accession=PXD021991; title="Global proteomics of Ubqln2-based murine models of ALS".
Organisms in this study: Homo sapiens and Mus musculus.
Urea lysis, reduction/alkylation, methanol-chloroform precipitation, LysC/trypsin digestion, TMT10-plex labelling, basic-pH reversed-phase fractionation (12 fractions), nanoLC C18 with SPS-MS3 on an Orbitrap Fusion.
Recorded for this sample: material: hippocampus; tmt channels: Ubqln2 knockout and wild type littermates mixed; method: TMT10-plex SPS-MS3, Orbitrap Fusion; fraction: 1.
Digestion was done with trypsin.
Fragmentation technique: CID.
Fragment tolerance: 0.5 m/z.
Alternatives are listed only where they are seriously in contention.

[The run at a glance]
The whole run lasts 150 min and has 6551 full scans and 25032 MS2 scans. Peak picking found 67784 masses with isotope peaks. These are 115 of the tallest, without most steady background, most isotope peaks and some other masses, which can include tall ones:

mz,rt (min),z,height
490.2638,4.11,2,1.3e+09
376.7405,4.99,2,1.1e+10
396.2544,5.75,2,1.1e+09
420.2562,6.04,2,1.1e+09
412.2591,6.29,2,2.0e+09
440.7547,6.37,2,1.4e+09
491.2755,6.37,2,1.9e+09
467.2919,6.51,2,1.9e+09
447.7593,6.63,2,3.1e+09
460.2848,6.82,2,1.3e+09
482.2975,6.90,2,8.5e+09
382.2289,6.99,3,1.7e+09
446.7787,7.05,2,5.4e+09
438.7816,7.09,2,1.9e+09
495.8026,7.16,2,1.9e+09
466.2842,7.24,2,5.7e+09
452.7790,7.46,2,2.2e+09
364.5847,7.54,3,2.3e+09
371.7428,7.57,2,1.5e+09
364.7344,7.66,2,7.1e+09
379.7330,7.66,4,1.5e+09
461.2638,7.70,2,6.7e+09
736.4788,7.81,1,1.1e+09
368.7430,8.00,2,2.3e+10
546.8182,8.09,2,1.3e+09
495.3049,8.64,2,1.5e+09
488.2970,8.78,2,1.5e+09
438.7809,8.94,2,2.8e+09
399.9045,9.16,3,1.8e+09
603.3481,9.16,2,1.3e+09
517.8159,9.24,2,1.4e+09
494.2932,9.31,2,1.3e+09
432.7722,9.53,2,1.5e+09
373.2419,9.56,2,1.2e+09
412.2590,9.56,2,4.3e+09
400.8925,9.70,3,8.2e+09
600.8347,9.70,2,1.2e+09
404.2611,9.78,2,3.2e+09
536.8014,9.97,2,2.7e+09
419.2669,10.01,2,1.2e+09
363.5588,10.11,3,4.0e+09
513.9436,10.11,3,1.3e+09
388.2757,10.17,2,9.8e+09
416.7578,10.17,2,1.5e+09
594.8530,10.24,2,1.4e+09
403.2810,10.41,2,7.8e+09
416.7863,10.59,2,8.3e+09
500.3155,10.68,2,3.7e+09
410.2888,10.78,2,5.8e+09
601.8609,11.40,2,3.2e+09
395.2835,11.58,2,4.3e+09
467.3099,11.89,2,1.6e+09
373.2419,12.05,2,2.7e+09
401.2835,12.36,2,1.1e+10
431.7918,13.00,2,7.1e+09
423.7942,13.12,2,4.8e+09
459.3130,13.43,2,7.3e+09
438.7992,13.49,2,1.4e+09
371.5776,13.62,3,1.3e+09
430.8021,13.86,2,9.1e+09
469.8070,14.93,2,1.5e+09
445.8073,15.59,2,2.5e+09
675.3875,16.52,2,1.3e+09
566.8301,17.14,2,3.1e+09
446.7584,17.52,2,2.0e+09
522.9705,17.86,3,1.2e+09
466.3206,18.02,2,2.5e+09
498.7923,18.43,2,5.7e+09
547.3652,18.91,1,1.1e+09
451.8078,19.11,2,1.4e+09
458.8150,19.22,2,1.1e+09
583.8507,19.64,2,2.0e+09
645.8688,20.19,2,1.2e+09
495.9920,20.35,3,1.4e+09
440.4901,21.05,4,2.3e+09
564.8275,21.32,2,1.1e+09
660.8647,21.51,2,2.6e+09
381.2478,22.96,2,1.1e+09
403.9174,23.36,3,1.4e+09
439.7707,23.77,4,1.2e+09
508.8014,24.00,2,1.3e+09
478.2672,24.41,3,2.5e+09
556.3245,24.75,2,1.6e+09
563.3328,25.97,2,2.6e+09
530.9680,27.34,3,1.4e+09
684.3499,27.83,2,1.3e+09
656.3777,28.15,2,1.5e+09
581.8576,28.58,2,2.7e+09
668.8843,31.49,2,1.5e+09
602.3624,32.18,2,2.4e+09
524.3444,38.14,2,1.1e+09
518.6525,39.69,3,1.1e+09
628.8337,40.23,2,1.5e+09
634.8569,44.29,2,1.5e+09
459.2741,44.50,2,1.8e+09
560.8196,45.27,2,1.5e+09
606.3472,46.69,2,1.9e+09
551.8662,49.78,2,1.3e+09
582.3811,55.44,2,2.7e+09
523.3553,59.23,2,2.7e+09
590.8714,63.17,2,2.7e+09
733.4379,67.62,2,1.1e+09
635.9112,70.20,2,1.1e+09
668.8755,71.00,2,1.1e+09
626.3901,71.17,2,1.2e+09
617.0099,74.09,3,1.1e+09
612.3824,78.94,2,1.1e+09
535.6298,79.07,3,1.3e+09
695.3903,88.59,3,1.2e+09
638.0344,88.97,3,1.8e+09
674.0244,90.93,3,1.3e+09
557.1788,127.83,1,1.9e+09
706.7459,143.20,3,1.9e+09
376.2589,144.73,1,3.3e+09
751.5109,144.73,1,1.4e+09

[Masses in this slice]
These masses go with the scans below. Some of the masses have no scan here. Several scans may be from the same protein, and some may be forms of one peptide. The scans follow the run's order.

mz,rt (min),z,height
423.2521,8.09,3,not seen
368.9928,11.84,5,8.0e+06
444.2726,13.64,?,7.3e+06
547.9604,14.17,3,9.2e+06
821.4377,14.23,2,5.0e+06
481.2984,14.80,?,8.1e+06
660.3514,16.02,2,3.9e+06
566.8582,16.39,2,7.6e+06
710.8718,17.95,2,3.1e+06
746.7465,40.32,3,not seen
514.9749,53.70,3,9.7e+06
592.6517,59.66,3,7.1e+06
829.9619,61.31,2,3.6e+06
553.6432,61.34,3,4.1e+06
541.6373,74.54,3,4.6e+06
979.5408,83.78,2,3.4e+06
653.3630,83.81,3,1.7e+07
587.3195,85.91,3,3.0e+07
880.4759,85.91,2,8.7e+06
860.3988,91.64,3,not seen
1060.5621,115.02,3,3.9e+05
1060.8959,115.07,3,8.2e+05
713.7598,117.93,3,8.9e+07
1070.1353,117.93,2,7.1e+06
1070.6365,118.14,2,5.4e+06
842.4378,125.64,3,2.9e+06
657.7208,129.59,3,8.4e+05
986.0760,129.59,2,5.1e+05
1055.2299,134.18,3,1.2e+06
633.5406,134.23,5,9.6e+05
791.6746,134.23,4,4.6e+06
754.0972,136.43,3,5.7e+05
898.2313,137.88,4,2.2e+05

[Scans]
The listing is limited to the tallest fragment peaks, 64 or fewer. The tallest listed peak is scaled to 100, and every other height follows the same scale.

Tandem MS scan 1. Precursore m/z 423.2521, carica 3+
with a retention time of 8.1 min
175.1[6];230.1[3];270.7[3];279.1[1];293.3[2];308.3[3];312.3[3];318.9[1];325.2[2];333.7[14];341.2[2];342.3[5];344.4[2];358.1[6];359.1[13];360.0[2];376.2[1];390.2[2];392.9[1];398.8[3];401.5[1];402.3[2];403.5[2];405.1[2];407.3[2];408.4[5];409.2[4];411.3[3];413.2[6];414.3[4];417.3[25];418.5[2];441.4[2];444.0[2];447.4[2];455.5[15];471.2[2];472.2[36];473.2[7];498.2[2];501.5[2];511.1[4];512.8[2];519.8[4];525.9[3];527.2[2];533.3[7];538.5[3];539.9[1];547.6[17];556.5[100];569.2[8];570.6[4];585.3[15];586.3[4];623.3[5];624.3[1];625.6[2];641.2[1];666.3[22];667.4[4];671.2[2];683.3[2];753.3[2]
Interpreted peaks:
mz,ion
472.2,b2
417.3,precursor-H2O³⁺
666.3,y6-NH3
547.6,b8²⁺
455.5,b6²⁺ or y8²⁺
585.3,b3
359.1,y3
473.2,b2 isotope
175.1,y1
358.1,b1
667.4,y6-NH3 isotope
398.8,y7²⁺
341.2,y3-H2O
683.3,y6
360.0,y3 isotope
Top candidate: (+229.16)-QNLPARPSR
P(correct): 0.99
From: E3 ubiquitin-protein ligase Praja-1 (Pja1, O55176)

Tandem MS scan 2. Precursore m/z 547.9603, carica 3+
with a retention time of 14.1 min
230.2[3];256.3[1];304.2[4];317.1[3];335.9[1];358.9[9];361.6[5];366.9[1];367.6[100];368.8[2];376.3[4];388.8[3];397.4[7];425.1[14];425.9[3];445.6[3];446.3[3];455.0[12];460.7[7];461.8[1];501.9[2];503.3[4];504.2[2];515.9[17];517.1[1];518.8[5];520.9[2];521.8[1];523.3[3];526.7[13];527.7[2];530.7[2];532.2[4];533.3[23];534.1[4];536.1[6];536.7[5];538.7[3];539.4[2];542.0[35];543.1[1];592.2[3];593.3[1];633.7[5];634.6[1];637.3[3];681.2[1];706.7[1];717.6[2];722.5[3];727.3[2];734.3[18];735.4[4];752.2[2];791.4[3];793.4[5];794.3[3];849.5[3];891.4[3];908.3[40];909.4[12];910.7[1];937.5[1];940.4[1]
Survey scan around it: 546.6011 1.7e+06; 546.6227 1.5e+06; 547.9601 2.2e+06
Interpreted peaks:
mz,ion
367.6,y4²⁺
908.3,b7
542.0,precursor-H2O³⁺
734.3,y4
425.1,y5²⁺
909.4,b7 isotope
455.0,b7²⁺
460.7,y6²⁺
361.6,b5²⁺
793.4,b6
735.4,y4 isotope
503.3,b8²⁺
376.3,y1
722.5,b5
637.3,y3
317.1,b1
523.3,y2
849.5,y5
794.3,b6 isotope
Top candidate: (+229.16)-SPPPNADPNM(+15.99)K(+229.16)
P(correct): 0.99
From: Far upstream element-binding protein 1 (Fubp1, Q3TUE1)

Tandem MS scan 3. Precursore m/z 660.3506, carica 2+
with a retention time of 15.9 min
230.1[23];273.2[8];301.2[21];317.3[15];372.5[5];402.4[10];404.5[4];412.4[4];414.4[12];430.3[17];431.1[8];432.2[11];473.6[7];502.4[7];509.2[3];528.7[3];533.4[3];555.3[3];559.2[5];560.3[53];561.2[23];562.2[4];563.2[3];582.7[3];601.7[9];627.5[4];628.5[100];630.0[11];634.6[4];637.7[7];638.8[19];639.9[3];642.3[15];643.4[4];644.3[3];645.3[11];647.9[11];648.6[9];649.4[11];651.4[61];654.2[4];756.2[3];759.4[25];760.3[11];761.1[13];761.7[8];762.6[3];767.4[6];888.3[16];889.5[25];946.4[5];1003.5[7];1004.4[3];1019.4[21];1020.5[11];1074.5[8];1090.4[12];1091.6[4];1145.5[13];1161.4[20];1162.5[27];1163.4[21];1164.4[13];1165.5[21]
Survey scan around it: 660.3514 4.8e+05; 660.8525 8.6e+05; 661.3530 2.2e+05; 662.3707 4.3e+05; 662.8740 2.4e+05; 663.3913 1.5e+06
Interpreted peaks:
mz,ion
651.4,precursor-H2O²⁺
889.5,b6
759.4,y8
561.2,b3
1019.4,y10
301.2,b1
888.3,y9
1145.5,b10
432.2,b2
760.3,y8 isotope
1020.5,y10 isotope
273.2,a1
1074.5,b9
1003.5,b8
946.4,b7
559.2,y6
562.2,b3 isotope
533.4,a3
1004.4,b8 isotope
Top candidate: (+229.16)-AMESIQGGAAR
P(correct): 0.99
From: Phosphatidylinositol 4-phosphate 5-kinase type-1 gamma (Pip5k1c, O70161)

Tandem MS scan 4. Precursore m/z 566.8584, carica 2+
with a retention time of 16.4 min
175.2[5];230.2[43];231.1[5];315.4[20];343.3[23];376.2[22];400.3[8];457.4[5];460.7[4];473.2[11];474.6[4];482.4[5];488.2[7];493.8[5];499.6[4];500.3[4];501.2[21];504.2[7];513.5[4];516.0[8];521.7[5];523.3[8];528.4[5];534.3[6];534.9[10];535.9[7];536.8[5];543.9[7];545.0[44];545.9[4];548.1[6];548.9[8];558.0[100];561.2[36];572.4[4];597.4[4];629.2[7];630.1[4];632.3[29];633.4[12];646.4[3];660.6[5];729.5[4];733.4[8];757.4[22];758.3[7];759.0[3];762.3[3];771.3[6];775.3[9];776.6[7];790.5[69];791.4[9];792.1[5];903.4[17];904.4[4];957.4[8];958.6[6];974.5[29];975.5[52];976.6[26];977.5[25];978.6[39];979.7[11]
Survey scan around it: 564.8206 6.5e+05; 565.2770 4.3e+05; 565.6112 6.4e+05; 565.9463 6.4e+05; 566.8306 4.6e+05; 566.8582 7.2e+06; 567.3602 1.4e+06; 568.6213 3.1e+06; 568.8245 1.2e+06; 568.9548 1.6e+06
Interpreted peaks:
mz,ion
558.0,precursor-H2O²⁺
790.5,y6
561.2,y3
632.3,y4
343.3,b1
757.4,b6
376.2,y1
501.2,b3
633.4,y4 isotope
473.2,a3
791.4,y6 isotope
733.4,y5
400.3,b2
629.2,b5
504.2,y2
758.3,b6 isotope
572.4,b4
Top candidate: (+229.16)-LGTAGQK(+229.16)
P(correct): 0.98
From: PH domain leucine-rich repeat-containing protein phosphatase 1 (Phlpp1, Q8CHE4)

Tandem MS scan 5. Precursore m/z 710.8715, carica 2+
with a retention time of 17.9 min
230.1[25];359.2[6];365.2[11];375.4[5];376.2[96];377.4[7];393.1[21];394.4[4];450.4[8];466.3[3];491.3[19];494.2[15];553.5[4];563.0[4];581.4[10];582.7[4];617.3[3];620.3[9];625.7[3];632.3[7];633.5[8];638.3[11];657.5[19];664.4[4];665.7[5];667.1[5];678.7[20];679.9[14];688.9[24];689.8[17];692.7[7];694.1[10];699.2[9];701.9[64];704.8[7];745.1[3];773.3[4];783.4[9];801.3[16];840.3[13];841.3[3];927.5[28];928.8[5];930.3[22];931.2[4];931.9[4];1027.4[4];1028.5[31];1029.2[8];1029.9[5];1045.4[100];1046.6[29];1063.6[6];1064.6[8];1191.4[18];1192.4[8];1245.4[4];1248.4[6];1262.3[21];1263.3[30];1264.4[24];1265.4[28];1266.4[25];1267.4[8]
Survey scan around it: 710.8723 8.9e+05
Interpreted peaks:
mz,ion
1045.4,b7
376.2,y1
701.9,precursor-H2O²⁺
927.5,y6
930.3,b6
491.3,y2
494.2,b2
840.3,y5
638.3,y3
581.4,b3
620.3,y3-H2O
783.4,b5
359.2,y1-NH3
931.2,b6 isotope
1027.4,b7-H2O
841.3,y5 isotope
466.3,a2
Top candidate: (+229.16)-TYSSDFDK(+229.16)
P(correct): 0.80
From: RIKEN cDNA 2810408A11 gene (2810408A11Rik, Q6NSU2), if the peptide is right

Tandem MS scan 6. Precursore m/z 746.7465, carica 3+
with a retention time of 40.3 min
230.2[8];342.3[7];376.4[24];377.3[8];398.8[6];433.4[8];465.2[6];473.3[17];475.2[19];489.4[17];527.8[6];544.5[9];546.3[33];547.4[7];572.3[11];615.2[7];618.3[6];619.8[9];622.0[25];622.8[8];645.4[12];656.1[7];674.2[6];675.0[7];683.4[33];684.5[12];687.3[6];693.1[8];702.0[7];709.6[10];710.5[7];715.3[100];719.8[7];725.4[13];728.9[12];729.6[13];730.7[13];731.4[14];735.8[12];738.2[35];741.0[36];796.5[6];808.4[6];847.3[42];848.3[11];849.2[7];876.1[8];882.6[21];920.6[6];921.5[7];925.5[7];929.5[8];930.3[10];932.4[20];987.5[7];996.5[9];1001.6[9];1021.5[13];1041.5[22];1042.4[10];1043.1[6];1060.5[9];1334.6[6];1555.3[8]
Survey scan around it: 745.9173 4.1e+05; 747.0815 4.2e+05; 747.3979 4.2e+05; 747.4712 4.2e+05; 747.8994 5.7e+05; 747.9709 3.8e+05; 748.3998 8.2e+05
Interpreted peaks:
mz,ion
847.3,b16²⁺
741.0,precursor-H2O³⁺
683.4,y4
546.3,y3
622.0,b12²⁺
376.4,y1
882.6,b17²⁺
932.4,b18²⁺
475.2,y2
684.5,y4 isotope
996.5,y7
619.8,y10²⁺
929.5,b8
377.3,y1 isotope
342.3,y4²⁺
547.4,y3 isotope
615.2,b4
925.5,y6
719.8,y13²⁺
796.5,y5
398.8,y5²⁺
Top candidate: (+229.16)-SNIAEGGAAGQGAELHAVK(+229.16)
P(correct): 0.99
From: Predicted gene, 51400 (Fkbp2, A0A494BAX7)

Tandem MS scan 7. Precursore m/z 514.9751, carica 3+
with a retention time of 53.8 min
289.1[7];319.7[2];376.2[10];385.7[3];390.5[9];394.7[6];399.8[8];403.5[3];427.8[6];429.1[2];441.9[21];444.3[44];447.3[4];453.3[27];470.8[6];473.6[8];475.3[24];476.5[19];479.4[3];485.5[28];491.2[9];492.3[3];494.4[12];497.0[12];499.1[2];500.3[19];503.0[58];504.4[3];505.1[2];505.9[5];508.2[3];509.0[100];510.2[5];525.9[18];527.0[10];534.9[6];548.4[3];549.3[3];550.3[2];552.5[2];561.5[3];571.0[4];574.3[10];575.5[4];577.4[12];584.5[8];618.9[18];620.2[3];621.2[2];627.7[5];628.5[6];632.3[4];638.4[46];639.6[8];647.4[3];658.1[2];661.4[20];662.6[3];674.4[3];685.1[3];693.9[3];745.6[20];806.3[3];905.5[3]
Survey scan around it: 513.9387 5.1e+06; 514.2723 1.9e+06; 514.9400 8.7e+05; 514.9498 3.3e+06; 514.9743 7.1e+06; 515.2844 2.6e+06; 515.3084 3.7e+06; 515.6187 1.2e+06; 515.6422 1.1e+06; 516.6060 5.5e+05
Interpreted peaks:
mz,ion
509.0,precursor-H2O³⁺
485.5,b6²⁺
475.3,y2
441.9,b5²⁺
745.6,b4
661.4,y4
525.9,b7-H2O²⁺
577.4,y8²⁺
376.2,y1
574.3,y3
491.2,a2
399.8,y5²⁺
575.5,y3 isotope
632.3,b3
Top candidate: (+229.16)-C(+57.02)EILHSVVK(+229.16)
P(correct): 0.98
From: Peroxisomal ATPase PEX1 (Pex1, Q5BL07)

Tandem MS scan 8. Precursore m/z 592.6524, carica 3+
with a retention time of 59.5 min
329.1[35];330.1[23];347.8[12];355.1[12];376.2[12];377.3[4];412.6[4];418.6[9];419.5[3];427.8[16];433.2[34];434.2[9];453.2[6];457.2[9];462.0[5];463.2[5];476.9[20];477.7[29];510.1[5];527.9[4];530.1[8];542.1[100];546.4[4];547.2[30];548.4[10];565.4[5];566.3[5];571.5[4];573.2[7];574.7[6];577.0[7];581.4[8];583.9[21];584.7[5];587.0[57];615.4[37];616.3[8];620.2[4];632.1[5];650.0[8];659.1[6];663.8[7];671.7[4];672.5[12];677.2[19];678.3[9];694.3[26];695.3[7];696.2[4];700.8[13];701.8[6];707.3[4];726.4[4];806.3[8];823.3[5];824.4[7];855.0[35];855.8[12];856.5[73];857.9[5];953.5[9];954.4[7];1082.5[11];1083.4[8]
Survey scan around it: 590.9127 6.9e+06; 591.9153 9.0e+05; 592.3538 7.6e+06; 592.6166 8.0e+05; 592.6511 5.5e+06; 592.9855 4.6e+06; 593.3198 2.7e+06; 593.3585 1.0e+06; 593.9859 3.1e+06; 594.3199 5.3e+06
Interpreted peaks:
mz,ion
542.1,b8²⁺
615.4,b9²⁺
433.2,y2
547.2,y3
477.7,b7²⁺
694.3,y4
427.8,b6²⁺
700.8,b11²⁺ or y10-H2O²⁺
672.5,b10²⁺
347.8,y4²⁺
376.2,y1
1082.5,b8
548.4,y3 isotope
457.2,b3
434.2,y2 isotope
418.6,b6-H2O²⁺
953.5,b7
1083.4,b8 isotope
806.3,y5-NH3
695.3,y4 isotope
823.3,y5
707.3,b5
377.3,y1 isotope
Top candidate: (+229.16)-GAVYSM(+15.99)VEFNGK(+229.16)
P(correct): 0.99
From: DNA damage-binding protein 1 (Ddb1, Q3U1J4)

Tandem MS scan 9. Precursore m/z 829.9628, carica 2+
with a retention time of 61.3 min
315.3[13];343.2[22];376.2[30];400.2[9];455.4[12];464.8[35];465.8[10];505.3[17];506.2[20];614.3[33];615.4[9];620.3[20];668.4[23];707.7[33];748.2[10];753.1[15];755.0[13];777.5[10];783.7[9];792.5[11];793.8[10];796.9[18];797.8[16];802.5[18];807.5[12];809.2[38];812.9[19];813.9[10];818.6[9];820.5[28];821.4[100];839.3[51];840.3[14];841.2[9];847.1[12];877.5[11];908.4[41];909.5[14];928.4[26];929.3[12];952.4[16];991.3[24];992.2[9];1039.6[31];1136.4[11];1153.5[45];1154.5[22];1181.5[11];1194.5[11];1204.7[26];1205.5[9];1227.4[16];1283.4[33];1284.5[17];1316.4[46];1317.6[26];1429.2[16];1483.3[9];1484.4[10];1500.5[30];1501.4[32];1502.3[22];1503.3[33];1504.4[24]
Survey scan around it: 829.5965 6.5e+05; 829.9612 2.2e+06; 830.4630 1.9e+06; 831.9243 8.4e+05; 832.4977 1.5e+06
Interpreted peaks:
mz,ion
839.3,y5
1316.4,y9
1153.5,y8
1283.4,b9
1039.6,y7
376.2,y1
820.5,b5
991.3,b7
668.4,y3
343.2,b1
506.2,b2
620.3,b3
802.5,b5-H2O
1284.5,b9 isotope
505.3,y2
952.4,y6
840.3,y5 isotope
315.3,a1
877.5,b6
1136.4,b8-H2O or y8-NH3
992.2,b7 isotope
Top candidate: (+229.16)-LYNSIGNYEK(+229.16)
P(correct): 0.99
From: Amyloid protein-binding protein 2 (Appbp2, Q9DAX9)

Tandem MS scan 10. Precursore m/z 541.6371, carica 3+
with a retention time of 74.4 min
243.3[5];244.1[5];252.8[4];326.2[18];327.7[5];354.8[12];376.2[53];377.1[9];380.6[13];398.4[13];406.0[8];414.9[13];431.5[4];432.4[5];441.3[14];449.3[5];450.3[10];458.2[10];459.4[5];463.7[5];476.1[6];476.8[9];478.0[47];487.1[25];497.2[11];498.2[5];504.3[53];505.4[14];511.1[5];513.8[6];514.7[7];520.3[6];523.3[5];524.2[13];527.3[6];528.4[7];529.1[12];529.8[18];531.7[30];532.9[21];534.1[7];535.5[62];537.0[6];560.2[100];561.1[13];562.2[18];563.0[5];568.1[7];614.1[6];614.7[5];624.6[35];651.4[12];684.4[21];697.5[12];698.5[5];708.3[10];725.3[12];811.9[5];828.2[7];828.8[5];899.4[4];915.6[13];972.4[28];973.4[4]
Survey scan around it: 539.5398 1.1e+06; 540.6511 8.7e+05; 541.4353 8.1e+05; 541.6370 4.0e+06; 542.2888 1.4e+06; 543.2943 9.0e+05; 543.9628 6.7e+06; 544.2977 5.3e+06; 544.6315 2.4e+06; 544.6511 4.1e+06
Interpreted peaks:
mz,ion
560.2,b8²⁺
535.5,precursor-H2O³⁺
376.2,y1
504.3,y2
478.0,b7-H2O²⁺
624.6,b9²⁺
972.4,b7
487.1,b7²⁺ or y2-NH3
326.2,y3²⁺
505.4,y2 isotope
414.9,b5²⁺
398.4,y5²⁺
915.6,b6
697.5,b4
651.4,y3
354.8,y4²⁺
458.2,b6²⁺
708.3,y4
377.1,y1 isotope
528.4,y7²⁺
698.5,b4 isotope
463.7,y6²⁺
973.4,b7 isotope
Top candidate: (+229.16)-LPQEMSGFQK(+229.16)
P(correct): 0.99
From: Complement component receptor 1-like protein (Cr1l, Q64735)

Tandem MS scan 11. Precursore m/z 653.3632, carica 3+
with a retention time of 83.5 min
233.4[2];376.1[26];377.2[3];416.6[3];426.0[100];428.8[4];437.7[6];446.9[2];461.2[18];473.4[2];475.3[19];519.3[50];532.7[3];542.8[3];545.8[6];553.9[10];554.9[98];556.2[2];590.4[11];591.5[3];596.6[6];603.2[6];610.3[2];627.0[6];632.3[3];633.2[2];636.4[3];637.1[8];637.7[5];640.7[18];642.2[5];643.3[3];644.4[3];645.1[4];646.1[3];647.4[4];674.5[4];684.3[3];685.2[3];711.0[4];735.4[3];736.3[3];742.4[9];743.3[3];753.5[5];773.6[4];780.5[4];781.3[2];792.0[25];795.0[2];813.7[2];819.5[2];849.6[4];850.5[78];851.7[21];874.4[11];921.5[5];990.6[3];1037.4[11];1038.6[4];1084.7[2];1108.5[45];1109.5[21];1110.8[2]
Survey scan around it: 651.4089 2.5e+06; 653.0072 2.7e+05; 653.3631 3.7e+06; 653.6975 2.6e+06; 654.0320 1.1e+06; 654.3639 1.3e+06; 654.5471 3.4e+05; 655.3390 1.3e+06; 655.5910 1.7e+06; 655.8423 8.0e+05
Interpreted peaks:
mz,ion
426.0,y5²⁺
554.9,b8²⁺
850.5,y5
519.3,b7²⁺
1108.5,b8
376.1,y1
792.0,b12²⁺
851.7,y5 isotope
1109.5,b8 isotope
475.3,y2
461.2,y6²⁺
1037.4,b7
874.4,b6
590.4,y3
742.4,b11²⁺ or y11²⁺
437.7,b6²⁺
753.5,y4
921.5,y6
674.5,b4
735.4,y4-H2O
591.5,y3 isotope
542.8,y7²⁺
1084.7,y7
Top candidate: (+229.16)-VM(+15.99)TPTVYAPYDVK(+229.16)
P(correct): 0.99
From: Neural cell adhesion molecule L1-like protein (Chl1, P70232)

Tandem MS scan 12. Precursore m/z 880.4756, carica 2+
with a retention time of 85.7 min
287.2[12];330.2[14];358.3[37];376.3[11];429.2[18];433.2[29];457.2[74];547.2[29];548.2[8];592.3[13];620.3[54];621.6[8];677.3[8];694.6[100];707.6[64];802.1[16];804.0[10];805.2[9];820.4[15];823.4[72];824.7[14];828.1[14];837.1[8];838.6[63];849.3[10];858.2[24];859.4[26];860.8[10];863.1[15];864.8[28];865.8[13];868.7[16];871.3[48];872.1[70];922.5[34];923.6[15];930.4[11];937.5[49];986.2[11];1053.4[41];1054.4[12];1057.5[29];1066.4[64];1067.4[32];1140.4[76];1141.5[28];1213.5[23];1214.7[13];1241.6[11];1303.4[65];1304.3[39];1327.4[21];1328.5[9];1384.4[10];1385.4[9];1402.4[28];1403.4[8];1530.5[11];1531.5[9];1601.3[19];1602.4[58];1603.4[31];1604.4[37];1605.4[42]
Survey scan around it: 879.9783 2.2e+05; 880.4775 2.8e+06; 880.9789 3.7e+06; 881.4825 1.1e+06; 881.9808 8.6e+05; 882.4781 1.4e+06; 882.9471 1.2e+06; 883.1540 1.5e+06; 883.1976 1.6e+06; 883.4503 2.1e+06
Against scan 8, the neutral mass is about 16.00 Da lighter. Shared peaks include that scan's b3, b5, y1, y2, y3, y4 and y5. Shifted by that mass: scan 8's b7 to 937.5, b8 to 1066.4.
Interpreted peaks:
mz,ion
694.6,y4
1140.4,y8
457.2,b3
823.4,y5
1303.4,y9
707.6,b5
1066.4,b8
838.6,b6
620.3,b4
937.5,b7
871.3,precursor-H2O²⁺
1053.4,y7
1304.3,y9 isotope
358.3,b2
922.5,y6
1067.4,b8 isotope
547.2,y3
433.2,y2
1141.5,y8 isotope
1213.5,b9
429.2,a3
820.4,b6-H2O
923.6,y6 isotope
330.2,a2
592.3,a4
1214.7,b9 isotope
287.2,b1
1054.4,y7 isotope
376.3,y1
548.2,y3 isotope
677.3,y4-NH3
Top candidate: (+229.16)-GAVYSMVEFNGK(+229.16)
P(correct): 0.99
From: DNA damage-binding protein 1 (Ddb1, Q3U1J4)

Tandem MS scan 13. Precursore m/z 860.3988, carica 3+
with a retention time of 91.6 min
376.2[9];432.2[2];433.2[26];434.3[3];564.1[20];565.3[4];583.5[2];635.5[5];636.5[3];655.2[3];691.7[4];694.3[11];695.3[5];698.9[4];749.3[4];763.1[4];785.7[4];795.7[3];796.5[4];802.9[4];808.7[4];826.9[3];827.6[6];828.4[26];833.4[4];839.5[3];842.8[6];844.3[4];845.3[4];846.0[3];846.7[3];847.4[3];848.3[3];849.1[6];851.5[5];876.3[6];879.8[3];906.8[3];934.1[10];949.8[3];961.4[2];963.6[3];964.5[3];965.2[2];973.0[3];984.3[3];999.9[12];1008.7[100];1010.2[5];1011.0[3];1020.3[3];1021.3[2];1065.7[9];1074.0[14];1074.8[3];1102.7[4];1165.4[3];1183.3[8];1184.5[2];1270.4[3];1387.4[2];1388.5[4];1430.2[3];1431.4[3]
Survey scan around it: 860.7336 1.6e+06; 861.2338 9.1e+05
Interpreted peaks:
mz,ion
1008.7,b16²⁺
433.2,y2
564.1,y3
1074.0,b17²⁺
999.9,b16-H2O²⁺ or b16-NH3²⁺
376.2,y1
1183.3,b9
876.3,b6
808.7,b12²⁺
565.3,y3 isotope
698.9,y10²⁺
749.3,y5
1270.4,b10
1020.3,b8
655.2,y9²⁺
434.3,y2 isotope
1184.5,b9 isotope
432.2,b2
Top candidate: (+229.16)-TTEEDAGSYSC(+57.02)WVDNAMGK(+229.16)
P(correct): 0.99
From: Neural cell adhesion molecule L1-like protein (Chl1, P70232)

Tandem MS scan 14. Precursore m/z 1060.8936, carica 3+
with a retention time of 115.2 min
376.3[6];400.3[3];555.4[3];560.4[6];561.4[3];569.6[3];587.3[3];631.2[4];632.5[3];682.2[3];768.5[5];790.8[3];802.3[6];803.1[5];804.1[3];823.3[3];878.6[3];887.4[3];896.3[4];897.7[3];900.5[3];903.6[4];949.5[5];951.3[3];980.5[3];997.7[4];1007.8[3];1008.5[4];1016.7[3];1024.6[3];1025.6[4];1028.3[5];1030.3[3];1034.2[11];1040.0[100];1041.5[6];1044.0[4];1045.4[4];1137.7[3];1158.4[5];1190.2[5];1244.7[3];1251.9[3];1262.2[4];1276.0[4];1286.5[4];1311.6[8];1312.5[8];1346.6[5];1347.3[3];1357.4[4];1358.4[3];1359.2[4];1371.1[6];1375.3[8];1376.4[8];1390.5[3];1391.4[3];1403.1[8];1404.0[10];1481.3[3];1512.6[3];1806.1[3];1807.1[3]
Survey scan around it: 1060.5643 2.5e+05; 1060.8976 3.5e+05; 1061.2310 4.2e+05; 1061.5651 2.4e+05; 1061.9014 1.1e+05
Interpreted peaks:
mz,ion
1375.3,b11
1403.1,b24²⁺
560.4,y3
802.3,b6
376.3,y1
768.5,y5
1028.3,b8-H2O
1190.2,y19²⁺
949.5,b7
903.6,y14²⁺
631.2,y4
1025.6,y7
1008.5,y7-NH3
1391.4,y23²⁺
400.3,b2
1807.1,y14 isotope
1806.1,y14
Top candidate: (+229.16)-AVASEDM(+15.99)PESLPEAEQLLQ(+0.98)QHAAIK(+229.16)
P(correct): 0.35
Alternatives: (+229.16)-AVASEDM(+15.99)PESLPEAEQ(+0.98)LLQQHAAIK(+229.16) (prob. 0.30); (+229.16)-AVASEDM(+15.99)PESLPEAEQLLQQ(+0.98)HAAIK(+229.16) (prob. 0.25)
The peaks do not settle the modification site.
From: Spectrin beta chain, erythrocytic (Sptb, P15508)

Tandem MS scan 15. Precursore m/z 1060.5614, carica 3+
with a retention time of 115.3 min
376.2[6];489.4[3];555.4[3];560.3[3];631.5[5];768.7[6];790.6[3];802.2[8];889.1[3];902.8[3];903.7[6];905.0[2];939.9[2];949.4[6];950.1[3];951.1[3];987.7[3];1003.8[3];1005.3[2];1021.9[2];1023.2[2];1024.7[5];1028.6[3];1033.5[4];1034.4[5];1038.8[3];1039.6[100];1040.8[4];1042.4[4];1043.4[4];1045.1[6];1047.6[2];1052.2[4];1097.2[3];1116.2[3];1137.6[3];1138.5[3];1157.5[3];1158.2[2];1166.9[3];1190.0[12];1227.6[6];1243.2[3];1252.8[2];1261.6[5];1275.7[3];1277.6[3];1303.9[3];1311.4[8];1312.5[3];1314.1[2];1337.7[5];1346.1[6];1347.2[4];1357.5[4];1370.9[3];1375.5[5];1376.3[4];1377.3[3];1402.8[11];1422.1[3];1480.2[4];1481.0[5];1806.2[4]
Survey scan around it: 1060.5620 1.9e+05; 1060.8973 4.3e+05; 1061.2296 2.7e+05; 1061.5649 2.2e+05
Interpreted peaks:
mz,ion
1190.0,y19²⁺
1402.8,b24²⁺
1311.4,y21²⁺
768.7,y5
949.4,b7
376.2,y1
1024.7,y7
631.5,y4
1116.2,y18²⁺
560.3,y3
1157.5,b9-H2O
489.4,y2
1137.6,y8
Top candidate: (+229.16)-AVASEDM(+15.99)PESLPEAEQLLQQHAAIK(+229.16)
P(correct): 0.90
From: Spectrin beta chain, erythrocytic (Sptb, P15508)

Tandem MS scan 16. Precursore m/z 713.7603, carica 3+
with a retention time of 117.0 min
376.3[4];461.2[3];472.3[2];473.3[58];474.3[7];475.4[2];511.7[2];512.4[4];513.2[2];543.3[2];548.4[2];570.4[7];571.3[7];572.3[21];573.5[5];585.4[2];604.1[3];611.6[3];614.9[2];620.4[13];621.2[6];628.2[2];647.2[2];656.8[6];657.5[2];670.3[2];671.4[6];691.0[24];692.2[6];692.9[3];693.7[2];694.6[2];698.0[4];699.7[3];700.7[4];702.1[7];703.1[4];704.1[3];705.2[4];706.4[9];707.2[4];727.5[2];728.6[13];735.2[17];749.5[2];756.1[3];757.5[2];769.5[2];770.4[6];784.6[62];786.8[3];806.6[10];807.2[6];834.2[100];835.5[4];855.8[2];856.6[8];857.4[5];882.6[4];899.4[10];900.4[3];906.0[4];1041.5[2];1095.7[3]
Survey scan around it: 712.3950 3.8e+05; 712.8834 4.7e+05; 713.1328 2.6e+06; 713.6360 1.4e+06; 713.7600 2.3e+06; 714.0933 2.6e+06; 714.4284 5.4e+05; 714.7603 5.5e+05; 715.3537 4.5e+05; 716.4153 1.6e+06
Interpreted peaks:
mz,ion
834.2,b14²⁺
784.6,b13²⁺
473.3,y2
572.3,y3 or y9²⁺
735.2,y12²⁺ or b12²⁺
728.6,y5
899.4,b6 or y15²⁺
706.4,b11²⁺
474.3,y2 isotope
770.4,b5
376.3,y1
1095.7,b8
Top candidate: (+229.16)-ITVQVEPVC(+57.02)GVGVVPK(+229.16)
P(correct): 0.99
From: Phosphatidylinositol 4-phosphate 5-kinase type-1 gamma (Pip5k1c, O70161)

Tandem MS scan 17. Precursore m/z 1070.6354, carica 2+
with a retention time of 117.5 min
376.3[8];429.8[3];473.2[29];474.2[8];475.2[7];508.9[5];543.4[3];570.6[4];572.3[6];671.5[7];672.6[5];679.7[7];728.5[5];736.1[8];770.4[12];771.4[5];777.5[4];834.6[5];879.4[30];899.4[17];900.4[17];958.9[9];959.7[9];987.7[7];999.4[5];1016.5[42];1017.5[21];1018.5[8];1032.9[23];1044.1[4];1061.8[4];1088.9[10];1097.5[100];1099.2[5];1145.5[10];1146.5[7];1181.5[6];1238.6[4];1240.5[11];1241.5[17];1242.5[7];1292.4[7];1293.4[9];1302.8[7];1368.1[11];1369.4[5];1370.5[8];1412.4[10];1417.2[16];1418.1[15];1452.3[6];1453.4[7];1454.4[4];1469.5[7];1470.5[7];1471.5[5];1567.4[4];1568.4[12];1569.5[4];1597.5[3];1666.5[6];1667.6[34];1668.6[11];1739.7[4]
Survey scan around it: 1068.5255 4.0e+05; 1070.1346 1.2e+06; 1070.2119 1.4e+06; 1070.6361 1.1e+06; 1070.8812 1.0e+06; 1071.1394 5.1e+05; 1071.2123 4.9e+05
Against scan 16, this peptide measures about 1.00 Da heavier. Recurring here: that scan's y1, y2 and y5.
Interpreted peaks:
mz,ion
1667.6,b14
473.2,y2
900.4,b6
899.4,y15²⁺
1568.4,b13
1668.6,b14 isotope
1240.5,y10
1412.4,b11
376.3,y1
474.2,y2 isotope
671.5,y4
1469.5,b12
1470.5,b12 isotope
728.5,y5
1369.4,y11
1238.6,b9-H2O
1569.5,b13 isotope
1597.5,y13
Top candidate: (+229.16)-ITVQ(+0.98)VEPVC(+57.02)GVGVVPK(+229.16)
P(correct): 0.55
Alternatives: (+229.16)-ITVQVEPVC(+57.02)GVGVVPK(+229.16) isolated at M+1 (prob. 0.30)
Either deamidation, or the instrument picked a heavier isotope.
From: Phosphatidylinositol 4-phosphate 5-kinase type-1 gamma (Pip5k1c, O70161)

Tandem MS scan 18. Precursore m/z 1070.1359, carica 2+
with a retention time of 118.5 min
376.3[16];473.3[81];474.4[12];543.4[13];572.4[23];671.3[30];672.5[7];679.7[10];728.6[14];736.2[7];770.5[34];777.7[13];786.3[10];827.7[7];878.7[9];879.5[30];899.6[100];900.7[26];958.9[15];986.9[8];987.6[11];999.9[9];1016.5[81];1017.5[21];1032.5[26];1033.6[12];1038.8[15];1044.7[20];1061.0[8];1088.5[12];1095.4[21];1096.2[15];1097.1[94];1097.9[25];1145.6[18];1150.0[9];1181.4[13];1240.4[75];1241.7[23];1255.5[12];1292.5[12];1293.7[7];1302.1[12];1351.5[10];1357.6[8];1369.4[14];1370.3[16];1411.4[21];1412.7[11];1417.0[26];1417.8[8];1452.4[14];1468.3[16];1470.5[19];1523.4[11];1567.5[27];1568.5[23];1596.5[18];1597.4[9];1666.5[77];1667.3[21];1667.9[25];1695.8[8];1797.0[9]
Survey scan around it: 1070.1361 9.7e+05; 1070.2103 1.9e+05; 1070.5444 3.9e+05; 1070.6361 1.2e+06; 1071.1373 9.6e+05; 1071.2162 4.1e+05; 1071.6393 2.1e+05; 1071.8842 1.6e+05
The same neutral mass as scan 16, in a different charge state, but 2 min later. Recurring here: scan 16's b5, b8, y1, y2 and y5.
Interpreted peaks:
mz,ion
899.6,b6
473.3,y2
1240.4,y10
770.5,b5
671.3,y4 or b4
900.7,b6 isotope
572.4,y3 or y9²⁺
1095.4,b8
1044.7,y8
376.3,y1
728.6,y5
543.4,b3
474.4,y2 isotope
1255.5,b9
1797.0,y15
1061.0,precursor-H2O²⁺
1695.8,y14
827.7,y6
Top candidate: (+229.16)-ITVQVEPVC(+57.02)GVGVVPK(+229.16)
P(correct): 0.99
From: Phosphatidylinositol 4-phosphate 5-kinase type-1 gamma (Pip5k1c, O70161)

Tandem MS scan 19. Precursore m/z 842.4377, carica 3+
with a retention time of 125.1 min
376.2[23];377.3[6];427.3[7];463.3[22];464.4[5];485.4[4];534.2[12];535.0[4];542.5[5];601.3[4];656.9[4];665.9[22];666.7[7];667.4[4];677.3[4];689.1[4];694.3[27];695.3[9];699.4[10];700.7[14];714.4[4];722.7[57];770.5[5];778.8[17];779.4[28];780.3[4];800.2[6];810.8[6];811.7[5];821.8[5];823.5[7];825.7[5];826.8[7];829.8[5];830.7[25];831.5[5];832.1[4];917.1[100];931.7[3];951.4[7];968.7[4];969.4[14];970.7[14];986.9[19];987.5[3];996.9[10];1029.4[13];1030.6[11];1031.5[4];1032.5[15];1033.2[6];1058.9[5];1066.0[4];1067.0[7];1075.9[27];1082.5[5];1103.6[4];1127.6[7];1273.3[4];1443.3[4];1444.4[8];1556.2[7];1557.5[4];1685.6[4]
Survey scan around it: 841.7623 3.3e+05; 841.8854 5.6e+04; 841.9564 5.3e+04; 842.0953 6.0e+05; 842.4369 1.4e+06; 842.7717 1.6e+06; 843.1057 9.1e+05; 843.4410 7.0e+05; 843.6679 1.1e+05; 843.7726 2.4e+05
Interpreted peaks:
mz,ion
722.7,b11²⁺
1075.9,b17²⁺
694.3,y4
376.2,y1
463.3,y2
665.9,b10²⁺
778.8,b12²⁺
1032.5,b16²⁺
969.4,y6
1029.4,b7
534.2,y3
996.9,b15²⁺
695.3,y4 isotope
951.4,y6-H2O
377.3,y1 isotope
1082.5,y7
464.4,y2 isotope
601.3,b3
714.4,b4
535.0,y3 isotope
677.3,y4-NH3
987.5,b15-H2O²⁺
Top candidate: (+229.16)-NQELESVDEGLLQFC(+57.02)ASK(+229.16)
P(correct): 0.99
From: Rab3 GTPase-activating protein non-catalytic subunit (Rab3gap2, Q8BMG7)

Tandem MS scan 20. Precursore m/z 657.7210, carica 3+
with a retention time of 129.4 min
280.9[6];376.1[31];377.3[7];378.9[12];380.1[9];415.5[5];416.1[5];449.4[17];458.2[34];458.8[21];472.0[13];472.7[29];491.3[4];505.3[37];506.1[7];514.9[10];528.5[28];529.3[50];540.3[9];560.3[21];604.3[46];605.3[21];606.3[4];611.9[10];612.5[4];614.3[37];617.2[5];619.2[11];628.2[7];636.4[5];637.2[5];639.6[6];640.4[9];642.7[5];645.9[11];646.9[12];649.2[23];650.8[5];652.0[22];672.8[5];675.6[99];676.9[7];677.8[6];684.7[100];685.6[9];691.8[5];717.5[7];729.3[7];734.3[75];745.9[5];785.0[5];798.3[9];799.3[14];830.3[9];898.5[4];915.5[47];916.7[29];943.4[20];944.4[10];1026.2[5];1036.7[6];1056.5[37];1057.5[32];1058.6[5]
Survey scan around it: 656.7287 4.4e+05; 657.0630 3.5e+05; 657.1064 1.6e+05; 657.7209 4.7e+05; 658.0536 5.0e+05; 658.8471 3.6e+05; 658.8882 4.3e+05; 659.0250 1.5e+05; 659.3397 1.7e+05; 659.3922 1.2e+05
Interpreted peaks:
mz,ion
684.7,b11²⁺
734.3,b12²⁺
915.5,y6
604.3,y3
1056.5,b8
505.3,y2
458.2,y6²⁺
376.1,y1
916.7,y6 isotope
472.7,b7²⁺
652.0,precursor-H2O³⁺
605.3,y3 isotope
943.4,b7
514.9,y7²⁺
944.4,b7 isotope
830.3,b6
798.3,b13²⁺
377.3,y1 isotope
717.5,y4
506.1,y2 isotope
898.5,y6-NH3
Top candidate: (+229.16)-DEADVALLPTIVEK(+229.16)
P(correct): 0.99
From: PAX3- and PAX7-binding protein 1 (Paxbp1, P58501)

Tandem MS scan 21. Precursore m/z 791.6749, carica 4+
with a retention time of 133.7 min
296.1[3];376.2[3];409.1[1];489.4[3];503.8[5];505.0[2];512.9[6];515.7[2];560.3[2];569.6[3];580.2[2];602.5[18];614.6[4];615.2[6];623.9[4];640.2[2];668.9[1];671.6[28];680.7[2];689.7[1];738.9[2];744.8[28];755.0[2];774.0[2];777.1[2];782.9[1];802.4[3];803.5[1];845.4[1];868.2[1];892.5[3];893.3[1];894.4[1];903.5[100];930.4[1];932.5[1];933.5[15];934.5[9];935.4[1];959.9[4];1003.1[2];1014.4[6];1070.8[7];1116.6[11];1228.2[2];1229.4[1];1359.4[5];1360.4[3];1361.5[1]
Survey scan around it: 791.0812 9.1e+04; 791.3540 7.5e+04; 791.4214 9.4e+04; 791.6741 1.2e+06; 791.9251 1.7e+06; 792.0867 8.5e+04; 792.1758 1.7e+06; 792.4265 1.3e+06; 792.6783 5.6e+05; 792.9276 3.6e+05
Against scan 15, the neutral mass is about 15.99 Da lighter. Recurring here: scan 15's y1 and y2. Shifted by that mass: that scan's b7 to 933.5.
Interpreted peaks:
mz,ion
744.8,y18³⁺
671.6,b11-H2O²⁺
602.5,y14³⁺
933.5,b7
934.5,b7 isotope
1070.8,b18²⁺
512.9,y7²⁺
1014.4,b17²⁺
959.9,y15²⁺
623.9,b10²⁺
802.4,b6
489.4,y2
569.6,y8²⁺
376.2,y1
1003.1,y16²⁺
803.5,b6 isotope
Top candidate: (+229.16)-AVASEDMPESLPEAEQLLQQHAAIK(+229.16)
P(correct): 0.90
From: Spectrin beta chain, erythrocytic (Sptb, P15508)

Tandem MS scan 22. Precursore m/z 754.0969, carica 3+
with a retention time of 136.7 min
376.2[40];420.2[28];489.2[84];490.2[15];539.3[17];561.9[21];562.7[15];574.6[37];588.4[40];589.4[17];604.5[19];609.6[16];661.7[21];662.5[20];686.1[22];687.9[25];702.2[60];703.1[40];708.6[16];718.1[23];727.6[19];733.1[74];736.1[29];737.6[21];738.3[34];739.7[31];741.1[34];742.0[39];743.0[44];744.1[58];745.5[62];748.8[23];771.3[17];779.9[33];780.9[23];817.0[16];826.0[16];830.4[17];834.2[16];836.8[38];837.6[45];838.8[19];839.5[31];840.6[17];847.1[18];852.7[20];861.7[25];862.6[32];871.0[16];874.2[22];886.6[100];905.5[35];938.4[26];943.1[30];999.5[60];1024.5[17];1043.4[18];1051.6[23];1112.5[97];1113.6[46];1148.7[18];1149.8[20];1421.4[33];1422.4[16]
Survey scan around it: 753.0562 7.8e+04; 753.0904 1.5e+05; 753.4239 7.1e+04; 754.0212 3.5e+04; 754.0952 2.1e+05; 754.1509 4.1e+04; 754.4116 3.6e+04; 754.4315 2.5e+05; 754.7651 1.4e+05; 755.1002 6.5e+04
Interpreted peaks:
mz,ion
886.6,b13²⁺
1112.5,b7
489.2,y2
702.2,y4
999.5,b6
1113.6,b7 isotope
376.2,y1
588.4,y3
836.8,b12²⁺
574.6,y8²⁺
779.9,b11²⁺
839.5,y5
420.2,y5²⁺
938.4,y6
1051.6,y7
748.8,y11²⁺
661.7,b9²⁺
1148.7,y8
589.4,y3 isotope
830.4,y12²⁺
840.6,y5 isotope
834.2,b5-H2O
490.2,y2 isotope
Top candidate: (+229.16)-EENYSFLPLVHNVIK(+229.16)
P(correct): 0.99
From: Mediator of RNA polymerase II transcription subunit 9 (Med9, Q8VCS6)

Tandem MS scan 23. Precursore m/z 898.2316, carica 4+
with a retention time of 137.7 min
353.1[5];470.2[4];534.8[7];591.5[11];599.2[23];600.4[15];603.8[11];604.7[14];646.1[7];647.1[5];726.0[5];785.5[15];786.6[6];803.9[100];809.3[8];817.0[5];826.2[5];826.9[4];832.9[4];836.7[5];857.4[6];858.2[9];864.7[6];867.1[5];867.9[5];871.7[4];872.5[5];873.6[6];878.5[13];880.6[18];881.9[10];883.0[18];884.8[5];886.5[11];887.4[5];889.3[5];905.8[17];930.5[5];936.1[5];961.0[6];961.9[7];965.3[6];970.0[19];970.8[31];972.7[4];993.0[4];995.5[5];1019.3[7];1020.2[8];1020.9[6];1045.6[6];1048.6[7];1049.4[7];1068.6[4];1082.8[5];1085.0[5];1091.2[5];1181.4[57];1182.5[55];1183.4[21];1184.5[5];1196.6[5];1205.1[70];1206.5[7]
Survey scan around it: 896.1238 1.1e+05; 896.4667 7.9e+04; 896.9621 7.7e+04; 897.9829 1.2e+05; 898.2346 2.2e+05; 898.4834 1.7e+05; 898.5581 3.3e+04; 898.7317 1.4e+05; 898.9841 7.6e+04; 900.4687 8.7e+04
Interpreted peaks:
mz,ion
1205.1,y20²⁺
1181.4,b9
970.0,y15²⁺
905.8,y14²⁺
785.5,b5
591.5,b9²⁺
881.9,b15-H2O²⁺ or b15-NH3²⁺
786.6,b5 isotope
1068.6,b8
Top candidate: (+229.16)-ELQNAPDAIPESGVEPPPLDTAWVEATRK(+229.16) isolated at M+1
P(correct): 0.99
From: COP9 signalosome complex subunit 1 (Gps1, Q99LD4)

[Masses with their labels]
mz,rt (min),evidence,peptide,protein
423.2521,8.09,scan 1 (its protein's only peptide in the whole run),(+229.16)-QNLPARPSR,Pja1 (rests on one peptide)
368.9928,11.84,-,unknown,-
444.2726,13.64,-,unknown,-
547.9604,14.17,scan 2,(+229.16)-SPPPNADPNM(+15.99)K(+229.16),Fubp1
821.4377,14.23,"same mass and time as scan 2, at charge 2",(+229.16)-SPPPNADPNM(+15.99)K(+229.16),Fubp1
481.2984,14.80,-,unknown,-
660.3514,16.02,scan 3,(+229.16)-AMESIQGGAAR,Pip5k1c
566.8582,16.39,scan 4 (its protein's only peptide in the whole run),(+229.16)-LGTAGQK(+229.16),Phlpp1 (rests on one peptide)
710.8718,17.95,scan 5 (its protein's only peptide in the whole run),(+229.16)-TYSSDFDK(+229.16) (uncertain),"RIKEN cDNA 2810408A11 gene (Q6NSU2), if the peptide is right (rests on one peptide)"
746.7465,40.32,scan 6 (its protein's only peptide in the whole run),(+229.16)-SNIAEGGAAGQGAELHAVK(+229.16),Fkbp2 (rests on one peptide)
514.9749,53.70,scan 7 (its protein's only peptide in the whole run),(+229.16)-C(+57.02)EILHSVVK(+229.16),Pex1 (rests on one peptide)
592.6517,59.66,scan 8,(+229.16)-GAVYSM(+15.99)VEFNGK(+229.16),Ddb1
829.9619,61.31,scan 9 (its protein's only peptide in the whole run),(+229.16)-LYNSIGNYEK(+229.16),Appbp2 (rests on one peptide)
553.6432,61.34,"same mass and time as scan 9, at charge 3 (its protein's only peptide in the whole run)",(+229.16)-LYNSIGNYEK(+229.16),Appbp2 (rests on one peptide)
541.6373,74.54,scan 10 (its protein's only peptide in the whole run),(+229.16)-LPQEMSGFQK(+229.16),Cr1l (rests on one peptide)
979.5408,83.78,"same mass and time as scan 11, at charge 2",(+229.16)-VM(+15.99)TPTVYAPYDVK(+229.16),Chl1
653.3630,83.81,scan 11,(+229.16)-VM(+15.99)TPTVYAPYDVK(+229.16),Chl1
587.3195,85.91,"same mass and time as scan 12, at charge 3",(+229.16)-GAVYSMVEFNGK(+229.16),Ddb1
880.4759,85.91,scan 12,(+229.16)-GAVYSMVEFNGK(+229.16),Ddb1
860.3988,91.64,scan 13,(+229.16)-TTEEDAGSYSC(+57.02)WVDNAMGK(+229.16),Chl1
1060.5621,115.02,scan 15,(+229.16)-AVASEDM(+15.99)PESLPEAEQLLQQHAAIK(+229.16),Sptb
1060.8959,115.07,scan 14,(+229.16)-AVASEDM(+15.99)PESLPEAEQLLQ(+0.98)QHAAIK(+229.16) (site uncertain),Sptb
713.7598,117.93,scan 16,(+229.16)-ITVQVEPVC(+57.02)GVGVVPK(+229.16),Pip5k1c
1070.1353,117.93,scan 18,(+229.16)-ITVQVEPVC(+57.02)GVGVVPK(+229.16),Pip5k1c
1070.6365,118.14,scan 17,(+229.16)-ITVQ(+0.98)VEPVC(+57.02)GVGVVPK(+229.16) (uncertain),Pip5k1c
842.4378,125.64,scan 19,(+229.16)-NQELESVDEGLLQFC(+57.02)ASK(+229.16),Rab3gap2
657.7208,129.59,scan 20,(+229.16)-DEADVALLPTIVEK(+229.16),Paxbp1
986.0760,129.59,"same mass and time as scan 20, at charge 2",(+229.16)-DEADVALLPTIVEK(+229.16),Paxbp1
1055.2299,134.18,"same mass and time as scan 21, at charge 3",(+229.16)-AVASEDMPESLPEAEQLLQQHAAIK(+229.16),Sptb
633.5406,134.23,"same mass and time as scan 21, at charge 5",(+229.16)-AVASEDMPESLPEAEQLLQQHAAIK(+229.16),Sptb
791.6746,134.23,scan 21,(+229.16)-AVASEDMPESLPEAEQLLQQHAAIK(+229.16),Sptb
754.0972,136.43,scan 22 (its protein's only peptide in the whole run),(+229.16)-EENYSFLPLVHNVIK(+229.16),Med9 (rests on one peptide)
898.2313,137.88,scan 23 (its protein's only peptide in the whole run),(+229.16)-ELQNAPDAIPESGVEPPPLDTAWVEATRK(+229.16) isolated at M+1,Gps1 (rests on one peptide)

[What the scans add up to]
- Scans 3, 16, 17 and 18: 2 peptides of Phosphatidylinositol 4-phosphate 5-kinase type-1 gamma (Pip5k1c, O70161). These scans cover residues 357-367 and 573-588 of its 661 residues.
- Scans 11 and 13: 2 peptides of Neural cell adhesion molecule L1-like protein (Chl1, P70232). These scans cover residues 484-502 and 772-784 of its 1209 residues.